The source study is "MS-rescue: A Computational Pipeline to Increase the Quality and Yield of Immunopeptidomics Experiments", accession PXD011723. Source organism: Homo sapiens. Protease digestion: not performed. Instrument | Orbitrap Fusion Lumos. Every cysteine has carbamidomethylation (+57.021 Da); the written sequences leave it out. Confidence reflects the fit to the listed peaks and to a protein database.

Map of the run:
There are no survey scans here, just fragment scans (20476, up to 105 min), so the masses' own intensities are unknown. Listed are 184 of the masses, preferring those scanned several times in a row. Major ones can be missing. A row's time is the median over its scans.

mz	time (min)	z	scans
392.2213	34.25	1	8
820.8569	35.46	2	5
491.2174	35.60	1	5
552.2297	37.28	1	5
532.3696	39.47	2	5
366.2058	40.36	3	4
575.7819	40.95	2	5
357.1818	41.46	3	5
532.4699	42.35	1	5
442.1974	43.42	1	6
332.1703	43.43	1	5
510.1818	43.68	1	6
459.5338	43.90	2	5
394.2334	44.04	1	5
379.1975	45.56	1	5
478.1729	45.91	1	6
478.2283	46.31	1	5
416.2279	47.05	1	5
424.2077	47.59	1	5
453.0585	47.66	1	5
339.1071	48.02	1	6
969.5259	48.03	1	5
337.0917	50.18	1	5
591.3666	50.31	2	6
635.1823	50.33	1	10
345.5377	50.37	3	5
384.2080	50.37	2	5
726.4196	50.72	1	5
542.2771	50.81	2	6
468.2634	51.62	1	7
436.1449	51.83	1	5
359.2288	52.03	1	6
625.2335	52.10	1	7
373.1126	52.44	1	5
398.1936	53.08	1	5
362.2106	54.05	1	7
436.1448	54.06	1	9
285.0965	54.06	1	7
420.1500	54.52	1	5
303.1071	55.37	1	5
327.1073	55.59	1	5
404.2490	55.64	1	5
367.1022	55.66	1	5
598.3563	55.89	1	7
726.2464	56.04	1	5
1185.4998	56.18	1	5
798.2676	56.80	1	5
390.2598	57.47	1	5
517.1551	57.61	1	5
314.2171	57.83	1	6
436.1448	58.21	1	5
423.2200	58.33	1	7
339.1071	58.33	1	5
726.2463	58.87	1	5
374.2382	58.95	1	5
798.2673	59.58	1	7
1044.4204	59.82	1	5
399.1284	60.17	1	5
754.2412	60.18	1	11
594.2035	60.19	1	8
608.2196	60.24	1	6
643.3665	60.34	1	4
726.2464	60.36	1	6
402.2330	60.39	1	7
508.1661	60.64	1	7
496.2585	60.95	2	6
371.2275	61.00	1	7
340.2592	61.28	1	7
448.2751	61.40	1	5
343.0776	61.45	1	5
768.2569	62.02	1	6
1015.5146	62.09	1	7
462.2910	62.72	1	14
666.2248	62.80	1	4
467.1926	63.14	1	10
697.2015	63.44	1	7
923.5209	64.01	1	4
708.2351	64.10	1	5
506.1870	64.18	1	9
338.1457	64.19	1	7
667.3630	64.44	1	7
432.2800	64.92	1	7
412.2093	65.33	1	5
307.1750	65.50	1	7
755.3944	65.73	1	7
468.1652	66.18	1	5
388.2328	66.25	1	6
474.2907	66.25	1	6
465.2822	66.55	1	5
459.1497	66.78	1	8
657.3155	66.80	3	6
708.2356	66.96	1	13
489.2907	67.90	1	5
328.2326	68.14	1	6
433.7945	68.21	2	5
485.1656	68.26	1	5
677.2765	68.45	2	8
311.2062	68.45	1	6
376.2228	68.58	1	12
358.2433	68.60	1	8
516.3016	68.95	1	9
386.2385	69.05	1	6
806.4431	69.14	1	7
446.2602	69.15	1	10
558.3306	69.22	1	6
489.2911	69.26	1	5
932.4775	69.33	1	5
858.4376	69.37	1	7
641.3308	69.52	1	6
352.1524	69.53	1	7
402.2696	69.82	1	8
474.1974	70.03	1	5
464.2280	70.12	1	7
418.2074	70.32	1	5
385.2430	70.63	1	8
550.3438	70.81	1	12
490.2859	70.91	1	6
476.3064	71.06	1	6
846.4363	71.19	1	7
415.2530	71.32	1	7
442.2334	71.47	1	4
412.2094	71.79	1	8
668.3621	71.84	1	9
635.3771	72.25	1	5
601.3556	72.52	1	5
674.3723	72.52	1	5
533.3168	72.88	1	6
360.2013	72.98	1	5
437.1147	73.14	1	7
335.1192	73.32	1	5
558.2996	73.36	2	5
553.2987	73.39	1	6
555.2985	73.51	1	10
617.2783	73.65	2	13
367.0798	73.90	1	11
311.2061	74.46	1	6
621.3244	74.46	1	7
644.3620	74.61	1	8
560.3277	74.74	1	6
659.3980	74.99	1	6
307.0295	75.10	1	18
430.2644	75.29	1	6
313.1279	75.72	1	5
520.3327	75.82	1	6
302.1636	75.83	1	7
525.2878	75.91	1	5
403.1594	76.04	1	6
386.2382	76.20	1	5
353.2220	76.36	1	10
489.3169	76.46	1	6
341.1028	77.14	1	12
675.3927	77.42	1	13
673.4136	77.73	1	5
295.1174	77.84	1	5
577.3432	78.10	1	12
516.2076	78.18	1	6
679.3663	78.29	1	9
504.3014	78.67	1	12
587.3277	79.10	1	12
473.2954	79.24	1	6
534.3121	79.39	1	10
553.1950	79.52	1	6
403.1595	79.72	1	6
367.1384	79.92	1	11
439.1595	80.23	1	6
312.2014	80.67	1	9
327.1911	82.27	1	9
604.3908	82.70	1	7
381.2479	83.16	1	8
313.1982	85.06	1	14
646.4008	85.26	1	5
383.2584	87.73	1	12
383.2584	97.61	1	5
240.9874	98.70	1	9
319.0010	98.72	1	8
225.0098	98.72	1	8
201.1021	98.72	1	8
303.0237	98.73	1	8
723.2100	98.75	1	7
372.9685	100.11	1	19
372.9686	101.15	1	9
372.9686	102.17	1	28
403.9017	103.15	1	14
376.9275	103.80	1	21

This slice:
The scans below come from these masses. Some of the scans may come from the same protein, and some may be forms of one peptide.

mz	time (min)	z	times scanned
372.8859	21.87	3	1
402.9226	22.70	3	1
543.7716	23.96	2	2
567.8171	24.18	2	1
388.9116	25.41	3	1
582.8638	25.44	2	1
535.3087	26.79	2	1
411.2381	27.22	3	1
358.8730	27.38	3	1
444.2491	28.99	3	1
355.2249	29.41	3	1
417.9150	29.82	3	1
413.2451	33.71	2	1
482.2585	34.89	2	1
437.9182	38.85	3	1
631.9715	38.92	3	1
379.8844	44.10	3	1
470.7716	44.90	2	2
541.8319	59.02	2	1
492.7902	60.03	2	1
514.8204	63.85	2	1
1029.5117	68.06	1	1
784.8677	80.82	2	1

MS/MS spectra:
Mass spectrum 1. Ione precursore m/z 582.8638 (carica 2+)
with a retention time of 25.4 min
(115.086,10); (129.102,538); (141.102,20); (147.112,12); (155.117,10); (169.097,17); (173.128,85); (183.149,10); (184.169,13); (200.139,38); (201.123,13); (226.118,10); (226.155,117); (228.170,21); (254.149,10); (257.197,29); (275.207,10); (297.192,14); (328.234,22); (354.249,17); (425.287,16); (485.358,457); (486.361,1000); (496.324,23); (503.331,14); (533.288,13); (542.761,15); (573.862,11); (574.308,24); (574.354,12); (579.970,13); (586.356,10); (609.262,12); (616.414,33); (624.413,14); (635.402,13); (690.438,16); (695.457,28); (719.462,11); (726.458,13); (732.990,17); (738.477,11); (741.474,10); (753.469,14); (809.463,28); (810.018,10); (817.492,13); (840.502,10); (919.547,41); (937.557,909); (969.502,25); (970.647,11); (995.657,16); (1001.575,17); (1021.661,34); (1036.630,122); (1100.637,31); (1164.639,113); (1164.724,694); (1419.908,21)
Peptide: KVPSHLLRSK
ID confidence: very high
Runners-up: none
Peak annotations:
147.112  y1
503.331  y4
616.414  y5
753.469  y6
840.502  y7
937.557  y8
1036.630  y9
228.170  b2
129.102  y1-18
919.547  y8-18
573.862  parent-18^2
574.354  parent-17^2
1164.724  parent

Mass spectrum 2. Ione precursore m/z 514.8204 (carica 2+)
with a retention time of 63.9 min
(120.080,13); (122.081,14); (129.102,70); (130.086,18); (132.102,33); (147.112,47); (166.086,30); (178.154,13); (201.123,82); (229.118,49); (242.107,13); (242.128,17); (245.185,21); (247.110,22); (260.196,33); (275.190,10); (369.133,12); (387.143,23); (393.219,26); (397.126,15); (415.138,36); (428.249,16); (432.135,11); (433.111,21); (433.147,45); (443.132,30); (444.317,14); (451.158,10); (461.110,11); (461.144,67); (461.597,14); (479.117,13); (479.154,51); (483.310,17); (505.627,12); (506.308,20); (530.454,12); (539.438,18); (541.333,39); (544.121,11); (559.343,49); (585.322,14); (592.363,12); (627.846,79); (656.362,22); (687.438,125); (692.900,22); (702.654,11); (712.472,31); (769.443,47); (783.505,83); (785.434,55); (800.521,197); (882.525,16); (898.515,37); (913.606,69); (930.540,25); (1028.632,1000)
Peptide: DLIKDALLK
ID confidence: very high
Runners-up: none
Peak annotations:
147.112  y1
260.196  y2
444.317  y4
559.343  y5
687.438  y6
800.521  y7
913.606  y8
229.118  b2
585.322  b5
656.362  b6
769.443  b7
882.525  b8
129.102  y1-18
130.086  y1-17
541.333  y5-18
201.123  a2
506.308  parent-17^2
1028.632  parent
428.249  internal IKDA

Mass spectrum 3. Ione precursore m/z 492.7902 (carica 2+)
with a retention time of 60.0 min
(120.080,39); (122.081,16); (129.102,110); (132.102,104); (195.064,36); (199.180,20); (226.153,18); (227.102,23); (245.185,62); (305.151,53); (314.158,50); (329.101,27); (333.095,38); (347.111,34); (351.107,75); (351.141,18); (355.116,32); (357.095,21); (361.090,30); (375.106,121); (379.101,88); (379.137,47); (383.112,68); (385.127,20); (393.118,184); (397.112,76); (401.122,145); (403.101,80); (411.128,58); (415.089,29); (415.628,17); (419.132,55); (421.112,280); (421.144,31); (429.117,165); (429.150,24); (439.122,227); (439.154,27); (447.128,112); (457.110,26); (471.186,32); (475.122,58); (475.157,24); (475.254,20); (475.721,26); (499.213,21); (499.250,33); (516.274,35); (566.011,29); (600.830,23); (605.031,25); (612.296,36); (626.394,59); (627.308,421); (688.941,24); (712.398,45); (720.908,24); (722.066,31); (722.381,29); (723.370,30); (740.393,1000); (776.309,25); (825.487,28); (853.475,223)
Peptide: KPDGTQLIL
ID confidence: very high
Runners-up: none
Peak annotations:
132.102  y1
245.185  y2
226.153  b2
499.250  b5
627.308  b6
314.158  b6^2
740.393  b7
853.475  b8
305.151  b6-18^2
722.381  b7-18
723.370  b7-17
712.398  a7
499.213  internal PDGTQ
612.296  internal PDGTQL

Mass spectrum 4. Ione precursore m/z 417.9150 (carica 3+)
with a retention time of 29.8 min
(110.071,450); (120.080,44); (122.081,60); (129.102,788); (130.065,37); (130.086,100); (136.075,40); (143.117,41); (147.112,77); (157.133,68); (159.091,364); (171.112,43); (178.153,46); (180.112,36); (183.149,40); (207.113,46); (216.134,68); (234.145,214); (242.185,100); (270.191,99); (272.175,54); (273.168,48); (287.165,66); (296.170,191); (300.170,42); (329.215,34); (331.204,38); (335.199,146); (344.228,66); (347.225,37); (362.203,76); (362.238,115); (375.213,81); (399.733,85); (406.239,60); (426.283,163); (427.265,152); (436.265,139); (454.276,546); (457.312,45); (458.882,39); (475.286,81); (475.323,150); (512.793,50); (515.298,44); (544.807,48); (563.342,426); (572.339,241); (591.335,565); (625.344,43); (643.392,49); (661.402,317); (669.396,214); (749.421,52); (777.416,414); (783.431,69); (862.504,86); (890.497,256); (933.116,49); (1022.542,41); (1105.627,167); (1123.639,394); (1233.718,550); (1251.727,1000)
Peptide: RLPSHWLKSK
ID confidence: very high
Runners-up: none
Peak annotations:
147.112  y1
234.145  y2
362.238  y3
475.323  y4
661.402  y5
331.204  y5^2
399.733  y6^2
270.191  b2
454.276  b4
591.335  b5
296.170  b5^2
777.416  b6
890.497  b7
1105.627  b9
129.102  y1-18
130.086  y1-17
216.134  y2-18
344.228  y3-18
457.312  y4-18
643.392  y5-18
436.265  b4-18
287.165  b5-18^2
544.807  b9-17^2
426.283  a4
563.342  a5
749.421  a6
862.504  a7
1251.727  parent
242.185  internal LK
272.175  internal WL-28
300.170  internal WL
329.215  internal LKS
515.298  internal WLKS
110.071  imm. H
159.091  imm. W

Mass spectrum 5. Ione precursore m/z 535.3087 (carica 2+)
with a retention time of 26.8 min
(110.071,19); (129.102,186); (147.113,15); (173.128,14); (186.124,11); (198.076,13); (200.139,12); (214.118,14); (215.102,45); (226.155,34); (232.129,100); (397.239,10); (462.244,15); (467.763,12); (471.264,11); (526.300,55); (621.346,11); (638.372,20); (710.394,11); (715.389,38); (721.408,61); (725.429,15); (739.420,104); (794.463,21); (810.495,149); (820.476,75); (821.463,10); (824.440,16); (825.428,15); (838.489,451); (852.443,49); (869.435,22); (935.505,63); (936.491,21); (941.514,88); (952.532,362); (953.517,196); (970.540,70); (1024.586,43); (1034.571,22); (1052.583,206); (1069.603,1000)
Peptide: KPRAGQTVNV
ID confidence: very high
Runners-up: none
Peak annotations:
232.129  y2
941.514  y9
471.264  y9^2
226.155  b2
638.372  b6
739.420  b7
838.489  b8
952.532  b9
214.118  y2-18
215.102  y2-17
621.346  b6-17
721.408  b7-18
820.476  b8-18
821.463  b8-17
935.505  b9-17
467.763  b9-18^2
810.495  a8
526.300  parent-18^2
1069.603  parent

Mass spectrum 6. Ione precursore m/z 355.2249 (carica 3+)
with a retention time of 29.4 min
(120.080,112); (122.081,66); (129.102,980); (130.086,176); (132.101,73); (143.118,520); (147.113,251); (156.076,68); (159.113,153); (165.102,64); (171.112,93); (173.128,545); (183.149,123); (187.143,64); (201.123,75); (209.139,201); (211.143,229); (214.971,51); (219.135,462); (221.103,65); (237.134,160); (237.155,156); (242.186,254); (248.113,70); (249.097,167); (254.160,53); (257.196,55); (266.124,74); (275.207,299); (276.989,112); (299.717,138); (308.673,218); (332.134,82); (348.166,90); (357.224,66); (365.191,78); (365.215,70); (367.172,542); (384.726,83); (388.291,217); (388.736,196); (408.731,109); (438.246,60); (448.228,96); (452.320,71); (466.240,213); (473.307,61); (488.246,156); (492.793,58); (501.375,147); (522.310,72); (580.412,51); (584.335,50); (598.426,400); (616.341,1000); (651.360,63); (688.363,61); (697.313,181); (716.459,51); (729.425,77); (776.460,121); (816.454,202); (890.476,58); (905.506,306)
Peptide: TQHVPLLKK
ID confidence: moderate
Runners-up: SIQHPLIKK, very low
More than one peptide fits the precursor and some of the fragments.
Peak annotations for the first candidate:
147.113  y1
275.207  y2
388.291  y3
501.375  y4
598.426  y5
299.717  y5^2
367.172  b3
466.240  b4
129.102  y1-18
130.086  y1-17
257.196  y2-18
448.228  b4-18
438.246  a4
365.191  internal QHV
452.320  internal PLLK

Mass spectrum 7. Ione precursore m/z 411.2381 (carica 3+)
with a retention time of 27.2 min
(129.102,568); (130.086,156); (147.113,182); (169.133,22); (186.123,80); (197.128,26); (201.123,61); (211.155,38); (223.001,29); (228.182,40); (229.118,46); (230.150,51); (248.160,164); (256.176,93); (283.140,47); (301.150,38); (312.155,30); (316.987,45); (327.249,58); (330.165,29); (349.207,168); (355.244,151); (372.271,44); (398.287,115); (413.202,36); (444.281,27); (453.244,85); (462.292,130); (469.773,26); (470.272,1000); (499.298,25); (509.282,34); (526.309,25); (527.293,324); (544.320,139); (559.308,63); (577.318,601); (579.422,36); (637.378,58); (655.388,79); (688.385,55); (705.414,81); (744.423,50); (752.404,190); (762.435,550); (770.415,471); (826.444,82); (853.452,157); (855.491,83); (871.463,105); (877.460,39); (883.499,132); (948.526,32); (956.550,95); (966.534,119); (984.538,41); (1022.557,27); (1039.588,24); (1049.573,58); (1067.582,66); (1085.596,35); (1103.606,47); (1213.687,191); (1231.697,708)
Peptide: RVVDGKDLTTK
ID confidence: very high
Runners-up: none
Peak annotations:
147.113  y1
248.160  y2
349.207  y3
462.292  y4
577.318  y5
705.414  y6
762.435  y7
877.460  y8
256.176  b2
355.244  b3
470.272  b4
527.293  b5
655.388  b6
770.415  b7
883.499  b8
984.538  b9
1085.596  b10
129.102  y1-18
130.086  y1-17
230.150  y2-18
444.281  y4-18
559.308  y5-18
688.385  y6-17
744.423  y7-18
453.244  b4-17
509.282  b5-18
637.378  b6-18
752.404  b7-18
966.534  b9-18
1067.582  b10-18
228.182  a2
327.249  a3
499.298  a5
956.550  a9
1231.697  parent
186.123  internal GK
201.123  internal DL-28
229.118  internal DL
301.150  internal DGK
312.155  internal DLT-18
330.165  internal DLT

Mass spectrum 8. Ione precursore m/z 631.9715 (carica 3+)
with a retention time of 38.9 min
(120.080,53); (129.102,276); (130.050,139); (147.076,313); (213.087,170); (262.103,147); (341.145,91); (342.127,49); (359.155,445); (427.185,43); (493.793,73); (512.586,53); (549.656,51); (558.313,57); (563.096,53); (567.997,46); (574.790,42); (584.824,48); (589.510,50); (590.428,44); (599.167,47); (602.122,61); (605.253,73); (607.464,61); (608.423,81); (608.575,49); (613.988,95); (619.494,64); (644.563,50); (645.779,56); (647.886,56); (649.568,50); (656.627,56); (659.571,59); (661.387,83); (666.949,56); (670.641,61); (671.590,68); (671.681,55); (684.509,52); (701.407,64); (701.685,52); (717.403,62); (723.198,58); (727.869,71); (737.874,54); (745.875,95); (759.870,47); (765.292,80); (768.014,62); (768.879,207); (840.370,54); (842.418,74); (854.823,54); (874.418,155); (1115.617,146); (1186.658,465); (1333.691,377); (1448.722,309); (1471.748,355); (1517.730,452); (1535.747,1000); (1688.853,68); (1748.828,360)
Peptide: PKRIITYNEAM(+15.99)DSPDQ
ID confidence: high
Runners-up: KPRIITYNEAM(+15.99)DSPDQ, very low
The peaks leave doubt about the order of one residue pair.
Peak annotations for the first candidate:
147.076  y1
262.103  y2
359.155  y3
608.423  b5
493.793  b8^2
1115.617  b9
558.313  b9^2
1186.658  b10
1333.691  b11
1448.722  b12
1535.747  b13
874.418  b15^2
130.050  y1-17
341.145  y3-18
342.127  y3-17
584.824  b10-18^2
1471.748  b13-64
1517.730  b13-18
759.870  b13-17^2
213.087  internal PD

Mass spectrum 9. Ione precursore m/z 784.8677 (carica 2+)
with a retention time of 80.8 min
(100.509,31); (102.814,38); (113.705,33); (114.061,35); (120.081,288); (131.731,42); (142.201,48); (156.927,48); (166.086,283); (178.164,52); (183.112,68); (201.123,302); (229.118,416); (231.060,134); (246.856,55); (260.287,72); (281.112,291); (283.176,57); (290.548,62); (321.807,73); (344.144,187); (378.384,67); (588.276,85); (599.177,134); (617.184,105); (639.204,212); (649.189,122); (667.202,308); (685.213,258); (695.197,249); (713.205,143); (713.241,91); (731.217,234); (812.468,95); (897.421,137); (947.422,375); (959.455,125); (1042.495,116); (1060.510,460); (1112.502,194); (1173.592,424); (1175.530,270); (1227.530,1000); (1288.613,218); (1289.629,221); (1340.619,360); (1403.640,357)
Peptide: LDIDNTRMTLDDF
ID confidence: very high
Runners-up: none
Peak annotations:
166.086  y1
281.112  y2
897.421  y7
1112.502  y9
1227.530  y10
1340.619  y11
229.118  b2
959.455  b8
1060.510  b9
1173.592  b10
1288.613  b11
1403.640  b12
1042.495  b9-18
201.123  a2
231.060  internal DD
344.144  internal DID
120.081  imm. F

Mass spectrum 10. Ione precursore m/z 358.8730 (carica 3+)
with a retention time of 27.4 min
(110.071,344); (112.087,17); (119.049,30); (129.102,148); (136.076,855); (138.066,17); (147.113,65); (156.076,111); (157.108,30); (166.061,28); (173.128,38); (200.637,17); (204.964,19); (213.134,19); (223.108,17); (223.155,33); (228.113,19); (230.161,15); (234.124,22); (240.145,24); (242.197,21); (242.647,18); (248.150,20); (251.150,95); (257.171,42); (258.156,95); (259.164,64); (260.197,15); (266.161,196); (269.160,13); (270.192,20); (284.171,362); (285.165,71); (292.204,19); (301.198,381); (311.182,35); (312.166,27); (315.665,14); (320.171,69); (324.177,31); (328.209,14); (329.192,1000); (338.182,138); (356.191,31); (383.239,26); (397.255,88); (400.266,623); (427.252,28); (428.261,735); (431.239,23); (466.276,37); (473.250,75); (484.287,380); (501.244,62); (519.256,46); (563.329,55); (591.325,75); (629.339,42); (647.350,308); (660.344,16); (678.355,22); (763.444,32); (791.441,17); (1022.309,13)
Peptide: RTAVYSLHK
ID confidence: very high
Runners-up: none
Peak annotations:
147.113  y1
284.171  y2
397.255  y3
484.287  y4
242.647  y4^2
647.350  y5
324.177  y5^2
258.156  b2
329.192  b3
428.261  b4
591.325  b5
678.355  b6
791.441  b7
129.102  y1-18
266.161  y2-18
466.276  y4-18
629.339  y5-18
315.665  y5-17^2
240.145  b2-18
311.182  b3-18
312.166  b3-17
660.344  b6-18
230.161  a2
301.198  a3
400.266  a4
563.329  a5
763.444  a7
223.155  internal LH-28
251.150  internal LH
320.171  internal SLH-18
338.182  internal SLH
501.244  internal YSLH
110.071  imm. H
112.087  imm. R-17
136.076  imm. Y

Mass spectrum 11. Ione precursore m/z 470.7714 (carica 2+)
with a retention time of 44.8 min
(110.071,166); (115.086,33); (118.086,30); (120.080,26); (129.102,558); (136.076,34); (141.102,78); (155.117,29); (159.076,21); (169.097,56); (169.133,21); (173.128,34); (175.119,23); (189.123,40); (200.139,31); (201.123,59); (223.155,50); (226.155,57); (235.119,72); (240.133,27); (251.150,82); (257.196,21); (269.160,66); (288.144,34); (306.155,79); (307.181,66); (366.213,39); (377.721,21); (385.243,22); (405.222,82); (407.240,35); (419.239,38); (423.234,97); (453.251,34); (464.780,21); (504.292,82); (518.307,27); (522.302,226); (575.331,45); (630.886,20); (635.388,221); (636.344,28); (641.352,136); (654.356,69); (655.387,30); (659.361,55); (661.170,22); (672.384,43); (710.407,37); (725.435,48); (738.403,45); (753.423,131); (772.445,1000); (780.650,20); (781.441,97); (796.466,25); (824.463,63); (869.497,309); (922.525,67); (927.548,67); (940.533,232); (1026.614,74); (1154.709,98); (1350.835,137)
Peptide: APHLVGPHL
ID confidence: very high
Runners-up: none
Peak annotations:
269.160  y2
366.213  y3
423.234  y4
522.302  y5
635.388  y6
772.445  y7
869.497  y8
169.097  b2
306.155  b3
419.239  b4
518.307  b5
575.331  b6
672.384  b7
405.222  b8^2
251.150  y2-18
288.144  b3-18
141.102  a2
940.533  parent
235.119  internal PH
407.240  internal HLVG
504.292  internal PHLVG
110.071  imm. H

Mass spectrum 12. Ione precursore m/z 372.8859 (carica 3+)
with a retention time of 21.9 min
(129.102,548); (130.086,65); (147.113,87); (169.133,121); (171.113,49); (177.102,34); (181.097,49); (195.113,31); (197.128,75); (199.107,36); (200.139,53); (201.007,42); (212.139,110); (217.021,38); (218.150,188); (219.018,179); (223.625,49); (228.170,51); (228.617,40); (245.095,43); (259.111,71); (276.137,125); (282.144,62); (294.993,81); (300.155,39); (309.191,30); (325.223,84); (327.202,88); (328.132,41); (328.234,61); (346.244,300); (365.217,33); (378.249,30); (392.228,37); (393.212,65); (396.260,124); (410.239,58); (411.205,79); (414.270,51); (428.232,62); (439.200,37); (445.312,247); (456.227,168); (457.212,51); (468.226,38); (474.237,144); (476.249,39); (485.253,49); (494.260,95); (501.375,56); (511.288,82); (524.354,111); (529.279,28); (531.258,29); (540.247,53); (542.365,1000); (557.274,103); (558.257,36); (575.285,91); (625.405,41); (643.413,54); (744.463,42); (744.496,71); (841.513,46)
Peptide: KM(+15.99)PTTPVKAK
ID confidence: very high
Runners-up: none
Peak annotations:
147.113  y1
218.150  y2
346.244  y3
445.312  y4
542.365  y5
643.413  y6
744.463  y7
841.513  y8
276.137  b2
474.237  b4
575.285  b5
129.102  y1-18
130.086  y1-17
200.139  y2-18
328.234  y3-18
625.405  y6-18
212.139  b2-64
259.111  b2-17
309.191  b3-64
410.239  b4-64
456.227  b4-18
457.212  b4-17
228.617  b4-18^2
511.288  b5-64
557.274  b5-18
558.257  b5-17
169.133  internal PV-28
171.113  internal PT-28
181.097  internal PT-18
197.128  internal PV
199.107  internal PT
228.170  internal VK
245.095  internal M(+15.99)P
282.144  internal PTT-18
300.155  internal PTT
325.223  internal PVK
396.260  internal PVKA

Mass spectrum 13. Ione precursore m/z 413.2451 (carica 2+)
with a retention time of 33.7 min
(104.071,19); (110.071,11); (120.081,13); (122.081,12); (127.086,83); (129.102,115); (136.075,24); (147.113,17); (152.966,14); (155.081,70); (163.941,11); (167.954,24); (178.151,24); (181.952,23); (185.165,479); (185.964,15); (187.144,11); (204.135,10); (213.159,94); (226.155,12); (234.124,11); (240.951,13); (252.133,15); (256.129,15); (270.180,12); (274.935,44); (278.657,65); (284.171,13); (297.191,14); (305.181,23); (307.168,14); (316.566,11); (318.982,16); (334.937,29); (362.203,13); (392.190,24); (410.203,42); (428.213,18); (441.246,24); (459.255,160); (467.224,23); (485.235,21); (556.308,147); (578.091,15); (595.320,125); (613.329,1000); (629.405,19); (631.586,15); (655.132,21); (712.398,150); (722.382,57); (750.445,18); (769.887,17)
Peptide: LVGPPGTGK
ID confidence: very high
Runners-up: none
Peak annotations:
147.113  y1
204.135  y2
305.181  y3
362.203  y4
459.255  y5
556.308  y6
278.657  y6^2
613.329  y7
307.168  y7^2
712.398  y8
213.159  b2
270.180  b3
129.102  y1-18
441.246  y5-18
595.320  y7-18
185.165  a2
127.086  internal GP-28
155.081  internal GP
252.133  internal GPP
256.129  internal PGT
410.203  internal PPGTG

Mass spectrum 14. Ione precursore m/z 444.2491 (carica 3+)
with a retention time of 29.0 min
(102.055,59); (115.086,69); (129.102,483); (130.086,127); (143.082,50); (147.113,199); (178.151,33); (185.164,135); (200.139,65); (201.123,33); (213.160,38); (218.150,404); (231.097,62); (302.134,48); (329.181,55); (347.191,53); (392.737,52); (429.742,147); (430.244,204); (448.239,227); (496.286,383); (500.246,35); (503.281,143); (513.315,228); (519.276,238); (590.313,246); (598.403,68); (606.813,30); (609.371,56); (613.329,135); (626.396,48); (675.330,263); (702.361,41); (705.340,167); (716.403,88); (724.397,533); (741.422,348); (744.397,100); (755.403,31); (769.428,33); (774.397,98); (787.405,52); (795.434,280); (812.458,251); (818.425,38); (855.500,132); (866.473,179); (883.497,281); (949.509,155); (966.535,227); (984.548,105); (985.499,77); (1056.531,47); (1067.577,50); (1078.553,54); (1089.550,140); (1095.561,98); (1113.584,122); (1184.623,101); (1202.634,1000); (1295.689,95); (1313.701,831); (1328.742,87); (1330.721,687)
Peptide: KIRDIDAATEAK
ID confidence: very high
Runners-up: none
Peak annotations:
147.113  y1
218.150  y2
347.191  y3
448.239  y4
519.276  y5
590.313  y6
705.340  y7
818.425  y8
1089.550  y10
1202.634  y11
513.315  b4
626.396  b5
741.422  b6
812.458  b7
883.497  b8
984.548  b9
1113.584  b10
1184.623  b11
129.102  y1-18
130.086  y1-17
200.139  y2-18
201.123  y2-17
329.181  y3-18
496.286  b4-17
609.371  b5-17
724.397  b6-17
795.434  b7-17
866.473  b8-17
966.535  b9-18
598.403  a5
855.500  a8
1330.721  parent
115.086  internal AA-28
143.082  internal AA
231.097  internal TE
302.134  internal ATE
500.246  internal RDID
102.055  imm. E

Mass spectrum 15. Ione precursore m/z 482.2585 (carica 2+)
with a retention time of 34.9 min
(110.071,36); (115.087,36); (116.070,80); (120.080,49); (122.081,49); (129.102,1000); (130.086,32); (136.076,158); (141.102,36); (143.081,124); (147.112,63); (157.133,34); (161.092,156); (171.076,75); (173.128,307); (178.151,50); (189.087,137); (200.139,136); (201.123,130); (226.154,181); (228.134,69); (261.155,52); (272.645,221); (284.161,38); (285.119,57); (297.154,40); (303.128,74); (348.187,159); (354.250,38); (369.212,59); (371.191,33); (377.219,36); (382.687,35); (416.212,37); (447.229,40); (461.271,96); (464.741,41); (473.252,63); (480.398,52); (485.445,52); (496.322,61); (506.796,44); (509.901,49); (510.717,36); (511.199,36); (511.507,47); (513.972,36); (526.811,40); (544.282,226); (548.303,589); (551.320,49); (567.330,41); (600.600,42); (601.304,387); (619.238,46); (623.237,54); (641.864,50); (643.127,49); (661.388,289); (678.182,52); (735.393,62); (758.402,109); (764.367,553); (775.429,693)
Peptide: STNLSLSNK
ID confidence: very high
Runners-up: none
Peak annotations:
147.112  y1
261.155  y2
348.187  y3
461.271  y4
548.303  y5
661.388  y6
775.429  y7
189.087  b2
303.128  b3
416.212  b4
129.102  y1-18
130.086  y1-17
758.402  y7-17
171.076  b2-18
285.119  b3-18
161.092  a2
473.252  parent-18^2

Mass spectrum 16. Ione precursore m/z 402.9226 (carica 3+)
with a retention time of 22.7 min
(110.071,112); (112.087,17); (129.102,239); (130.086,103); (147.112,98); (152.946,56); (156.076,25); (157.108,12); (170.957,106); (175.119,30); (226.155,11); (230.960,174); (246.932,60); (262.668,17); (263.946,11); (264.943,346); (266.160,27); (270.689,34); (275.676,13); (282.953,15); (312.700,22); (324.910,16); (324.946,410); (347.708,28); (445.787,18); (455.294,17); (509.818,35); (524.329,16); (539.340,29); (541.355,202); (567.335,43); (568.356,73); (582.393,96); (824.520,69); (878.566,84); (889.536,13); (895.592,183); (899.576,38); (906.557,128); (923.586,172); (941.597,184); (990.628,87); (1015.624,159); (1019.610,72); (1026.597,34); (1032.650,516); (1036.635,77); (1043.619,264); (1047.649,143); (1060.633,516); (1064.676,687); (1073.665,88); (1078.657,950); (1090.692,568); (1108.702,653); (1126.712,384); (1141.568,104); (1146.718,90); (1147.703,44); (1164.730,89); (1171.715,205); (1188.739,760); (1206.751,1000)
Peptide: none found

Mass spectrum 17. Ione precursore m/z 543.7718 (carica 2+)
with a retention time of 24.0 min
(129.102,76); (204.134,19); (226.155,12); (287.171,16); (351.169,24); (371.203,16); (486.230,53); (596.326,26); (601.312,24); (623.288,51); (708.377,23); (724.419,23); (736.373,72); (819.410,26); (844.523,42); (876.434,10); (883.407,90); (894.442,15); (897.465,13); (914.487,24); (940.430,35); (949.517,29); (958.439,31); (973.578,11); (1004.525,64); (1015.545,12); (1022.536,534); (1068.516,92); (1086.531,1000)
Peptide: RVDDHLM(+15.99)GK
ID confidence: very high
Runners-up: none
Peak annotations:
204.134  y2
351.169  y3
601.312  y5
371.203  b3
486.230  b4
623.288  b5
736.373  b6
883.407  b7
940.430  b8
129.102  y1-18
287.171  y3-64
819.410  b7-64
876.434  b8-64
708.377  a6
1086.531  parent

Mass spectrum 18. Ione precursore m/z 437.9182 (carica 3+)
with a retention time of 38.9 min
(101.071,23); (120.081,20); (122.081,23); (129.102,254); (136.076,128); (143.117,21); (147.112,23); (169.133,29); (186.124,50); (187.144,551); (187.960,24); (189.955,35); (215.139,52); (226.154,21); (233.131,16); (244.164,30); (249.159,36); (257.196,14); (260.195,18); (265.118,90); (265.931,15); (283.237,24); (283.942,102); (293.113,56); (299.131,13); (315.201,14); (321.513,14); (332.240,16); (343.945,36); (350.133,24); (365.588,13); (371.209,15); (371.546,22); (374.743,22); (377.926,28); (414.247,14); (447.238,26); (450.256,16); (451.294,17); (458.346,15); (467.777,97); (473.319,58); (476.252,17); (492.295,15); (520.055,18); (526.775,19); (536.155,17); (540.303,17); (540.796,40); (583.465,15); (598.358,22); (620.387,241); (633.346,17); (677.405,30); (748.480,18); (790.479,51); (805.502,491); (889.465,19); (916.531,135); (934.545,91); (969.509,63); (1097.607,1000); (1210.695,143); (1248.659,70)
Peptide: TIYEGKFGRLK
ID confidence: very high
Runners-up: none
Peak annotations:
147.112  y1
260.195  y2
473.319  y4
620.387  y5
748.480  y6
374.743  y6^2
805.502  y7
934.545  y8
467.777  y8^2
1097.607  y9
1210.695  y10
215.139  b2
526.775  b9^2
129.102  y1-18
916.531  y8-18
540.303  y9-18^2
540.796  y9-17^2
187.144  a2
186.124  internal GK
265.118  internal YE-28
293.113  internal YE
350.133  internal YEG
120.081  imm. F
136.076  imm. Y

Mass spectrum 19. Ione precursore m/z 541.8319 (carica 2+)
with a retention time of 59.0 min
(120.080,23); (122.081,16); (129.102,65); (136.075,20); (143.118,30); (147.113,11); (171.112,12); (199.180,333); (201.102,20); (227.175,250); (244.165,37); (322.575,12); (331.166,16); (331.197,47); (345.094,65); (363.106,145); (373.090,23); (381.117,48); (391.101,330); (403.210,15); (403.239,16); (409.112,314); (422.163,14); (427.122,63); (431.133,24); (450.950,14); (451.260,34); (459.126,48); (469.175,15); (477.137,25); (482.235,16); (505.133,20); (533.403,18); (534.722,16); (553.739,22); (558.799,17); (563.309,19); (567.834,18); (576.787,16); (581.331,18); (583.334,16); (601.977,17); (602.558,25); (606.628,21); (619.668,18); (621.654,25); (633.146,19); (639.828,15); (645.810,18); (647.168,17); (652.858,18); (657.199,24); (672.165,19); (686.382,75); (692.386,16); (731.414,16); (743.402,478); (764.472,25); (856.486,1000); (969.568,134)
Peptide: ILLGGNALSPK
ID confidence: very high
Runners-up: none
Peak annotations:
147.113  y1
244.165  y2
331.197  y3
686.382  y7
743.402  y8
856.486  y9
969.568  y10
227.175  b2
129.102  y1-18
199.180  a2
143.118  internal LG-28
171.112  internal LG

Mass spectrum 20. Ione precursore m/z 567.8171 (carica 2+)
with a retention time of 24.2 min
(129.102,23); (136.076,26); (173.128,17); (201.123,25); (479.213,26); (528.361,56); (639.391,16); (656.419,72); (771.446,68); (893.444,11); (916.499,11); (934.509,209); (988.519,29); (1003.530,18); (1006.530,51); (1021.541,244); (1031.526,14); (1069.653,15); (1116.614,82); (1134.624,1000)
Peptide: LSYDQPRKK
ID confidence: very high
Runners-up: none
Peak annotations:
528.361  y4
656.419  y5
771.446  y6
934.509  y7
1021.541  y8
201.123  b2
479.213  b4
988.519  b8
129.102  y1-18
639.391  y5-17
916.499  y7-18
1003.530  y8-18
173.128  a2
1134.624  parent
136.076  imm. Y

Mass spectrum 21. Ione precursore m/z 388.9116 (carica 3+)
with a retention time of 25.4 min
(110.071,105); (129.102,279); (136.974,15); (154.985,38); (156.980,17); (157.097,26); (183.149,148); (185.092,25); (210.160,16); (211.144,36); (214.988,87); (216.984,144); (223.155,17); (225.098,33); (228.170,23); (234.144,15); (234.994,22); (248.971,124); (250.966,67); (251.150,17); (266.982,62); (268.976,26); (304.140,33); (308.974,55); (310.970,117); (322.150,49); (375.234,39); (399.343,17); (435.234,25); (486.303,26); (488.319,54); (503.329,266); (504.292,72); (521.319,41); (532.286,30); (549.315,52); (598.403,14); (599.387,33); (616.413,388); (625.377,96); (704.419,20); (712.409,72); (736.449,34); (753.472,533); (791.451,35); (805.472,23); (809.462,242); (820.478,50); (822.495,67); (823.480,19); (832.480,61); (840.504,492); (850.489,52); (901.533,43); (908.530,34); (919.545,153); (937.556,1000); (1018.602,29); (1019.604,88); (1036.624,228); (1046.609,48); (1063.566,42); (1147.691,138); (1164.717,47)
Same neutral mass as scan 1, at another charge and at about the same time. Shared peaks include that scan's b2, y4, y5, y6, y7, y8 and y9.
Peptide: KVPSHLLRSK
ID confidence: very high
Runners-up: none
Peak annotations:
234.144  y2
503.329  y4
616.413  y5
753.472  y6
840.504  y7
937.556  y8
1036.624  y9
228.170  b2
549.315  b5
129.102  y1-18
486.303  y4-17
598.403  y5-18
599.387  y5-17
736.449  y6-17
822.495  y7-18
823.480  y7-17
919.545  y8-18
1019.604  y9-17
210.160  b2-18
211.144  b2-17
532.286  b5-17
521.319  a5
1164.717  parent
157.097  internal PS-28
185.092  internal PS
223.155  internal HL-28
225.098  internal SH
251.150  internal HL
304.140  internal PSH-18
322.150  internal PSH
435.234  internal PSHL
704.419  internal PSHLLR
110.071  imm. H

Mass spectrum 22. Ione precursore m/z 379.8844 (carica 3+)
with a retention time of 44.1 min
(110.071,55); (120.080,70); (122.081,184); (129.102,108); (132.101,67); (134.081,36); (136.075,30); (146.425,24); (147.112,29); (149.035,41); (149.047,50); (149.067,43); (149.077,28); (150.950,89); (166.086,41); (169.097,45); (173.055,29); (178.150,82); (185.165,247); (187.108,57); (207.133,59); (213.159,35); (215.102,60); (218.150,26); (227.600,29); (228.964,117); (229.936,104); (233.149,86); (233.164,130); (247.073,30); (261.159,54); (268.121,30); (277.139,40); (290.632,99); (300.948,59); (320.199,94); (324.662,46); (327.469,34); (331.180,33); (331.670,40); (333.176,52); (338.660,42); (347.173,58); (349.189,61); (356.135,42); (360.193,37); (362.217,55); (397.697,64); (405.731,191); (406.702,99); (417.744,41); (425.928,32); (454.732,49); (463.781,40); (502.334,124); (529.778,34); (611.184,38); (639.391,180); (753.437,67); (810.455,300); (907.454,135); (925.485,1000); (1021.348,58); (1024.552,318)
Peptide: IVDGNHRLTL
ID confidence: very high
Runners-up: none
Peak annotations:
132.101  y1
233.149  y2
502.334  y4
639.391  y5
320.199  y5^2
753.437  y6
810.455  y7
405.731  y7^2
925.485  y8
1024.552  y9
213.159  b2
454.732  y8-17^2
185.165  a2
173.055  internal DG
187.108  internal VD-28
215.102  internal VD
110.071  imm. H

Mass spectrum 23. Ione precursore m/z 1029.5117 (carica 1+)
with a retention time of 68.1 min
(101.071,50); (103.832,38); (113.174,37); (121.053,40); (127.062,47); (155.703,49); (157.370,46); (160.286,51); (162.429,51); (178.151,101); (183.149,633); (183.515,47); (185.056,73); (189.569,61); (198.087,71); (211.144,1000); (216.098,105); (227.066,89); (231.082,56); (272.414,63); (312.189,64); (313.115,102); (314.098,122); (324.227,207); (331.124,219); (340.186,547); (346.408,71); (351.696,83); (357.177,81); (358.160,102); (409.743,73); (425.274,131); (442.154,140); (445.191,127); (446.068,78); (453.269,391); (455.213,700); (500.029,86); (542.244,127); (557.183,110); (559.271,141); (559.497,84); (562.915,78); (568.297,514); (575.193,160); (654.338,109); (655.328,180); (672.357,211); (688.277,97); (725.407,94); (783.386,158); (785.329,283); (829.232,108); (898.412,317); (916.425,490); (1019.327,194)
Peptide: LPIEDSQDL
ID confidence: very high
Runners-up: none
Peak annotations:
916.425  y8
211.144  b2
324.227  b3
453.269  b4
568.297  b5
655.328  b6
783.386  b7
898.412  b8
357.177  y3-18
445.191  y4-17
688.277  y6-18
183.149  a2
425.274  a4
198.087  internal SQ-18
216.098  internal SQ
313.115  internal DSQ-18
331.124  internal DSQ
340.186  internal PIE
358.160  internal IED
455.213  internal PIED
542.244  internal PIEDS
101.071  imm. Q

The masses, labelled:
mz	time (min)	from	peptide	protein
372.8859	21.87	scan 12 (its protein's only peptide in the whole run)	KM(+15.99)PTTPVKAK	TBC1D22A (rests on one peptide)
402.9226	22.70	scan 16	unknown	-
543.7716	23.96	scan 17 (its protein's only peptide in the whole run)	RVDDHLM(+15.99)GK	LUC7L3 (rests on one peptide)
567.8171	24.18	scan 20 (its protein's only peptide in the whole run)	LSYDQPRKK	ELOA (rests on one peptide)
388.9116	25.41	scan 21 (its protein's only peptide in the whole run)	KVPSHLLRSK	ADARB1 (rests on one peptide)
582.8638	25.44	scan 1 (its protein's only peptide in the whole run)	KVPSHLLRSK	ADARB1 (rests on one peptide)
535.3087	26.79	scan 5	KPRAGQTVNV	CLSPN
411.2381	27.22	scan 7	RVVDGKDLTTK	FANCD2
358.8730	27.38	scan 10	RTAVYSLHK	METTL5
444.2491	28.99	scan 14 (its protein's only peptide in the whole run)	KIRDIDAATEAK	OSBPL9 (rests on one peptide)
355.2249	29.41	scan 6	TQHVPLLKK (uncertain)	FANCD2, if the peptide is right
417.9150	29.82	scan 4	RLPSHWLKSK	PBRM1
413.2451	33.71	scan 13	LVGPPGTGK	YME1L1
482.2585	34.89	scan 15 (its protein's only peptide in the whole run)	STNLSLSNK	RADX (rests on one peptide)
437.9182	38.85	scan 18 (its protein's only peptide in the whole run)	TIYEGKFGRLK	DYNC1H1 (rests on one peptide)
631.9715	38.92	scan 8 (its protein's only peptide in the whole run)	PKRIITYNEAM(+15.99)DSPDQ	NUFIP2 (rests on one peptide)
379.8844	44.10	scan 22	IVDGNHRLTL	SPTBN1 (or a close relative)
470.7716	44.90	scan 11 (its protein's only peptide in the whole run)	APHLVGPHL	FAHD2B (or a close relative) (rests on one peptide)
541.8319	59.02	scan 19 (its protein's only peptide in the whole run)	ILLGGNALSPK	MAD2L1BP (rests on one peptide)
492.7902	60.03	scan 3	KPDGTQLIL	IFT122
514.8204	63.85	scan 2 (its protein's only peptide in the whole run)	DLIKDALLK	UCP2 (rests on one peptide)
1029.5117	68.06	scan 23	LPIEDSQDL	CLSPN
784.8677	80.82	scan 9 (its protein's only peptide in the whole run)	LDIDNTRMTLDDF	KRT9 (or a close relative) (rests on one peptide)

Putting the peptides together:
- Scans 5 and 23: 2 peptides of Claspin (CLSPN, Q9HAW4). These scans cover residues 544-553 and 834-842 of its 1339 residues.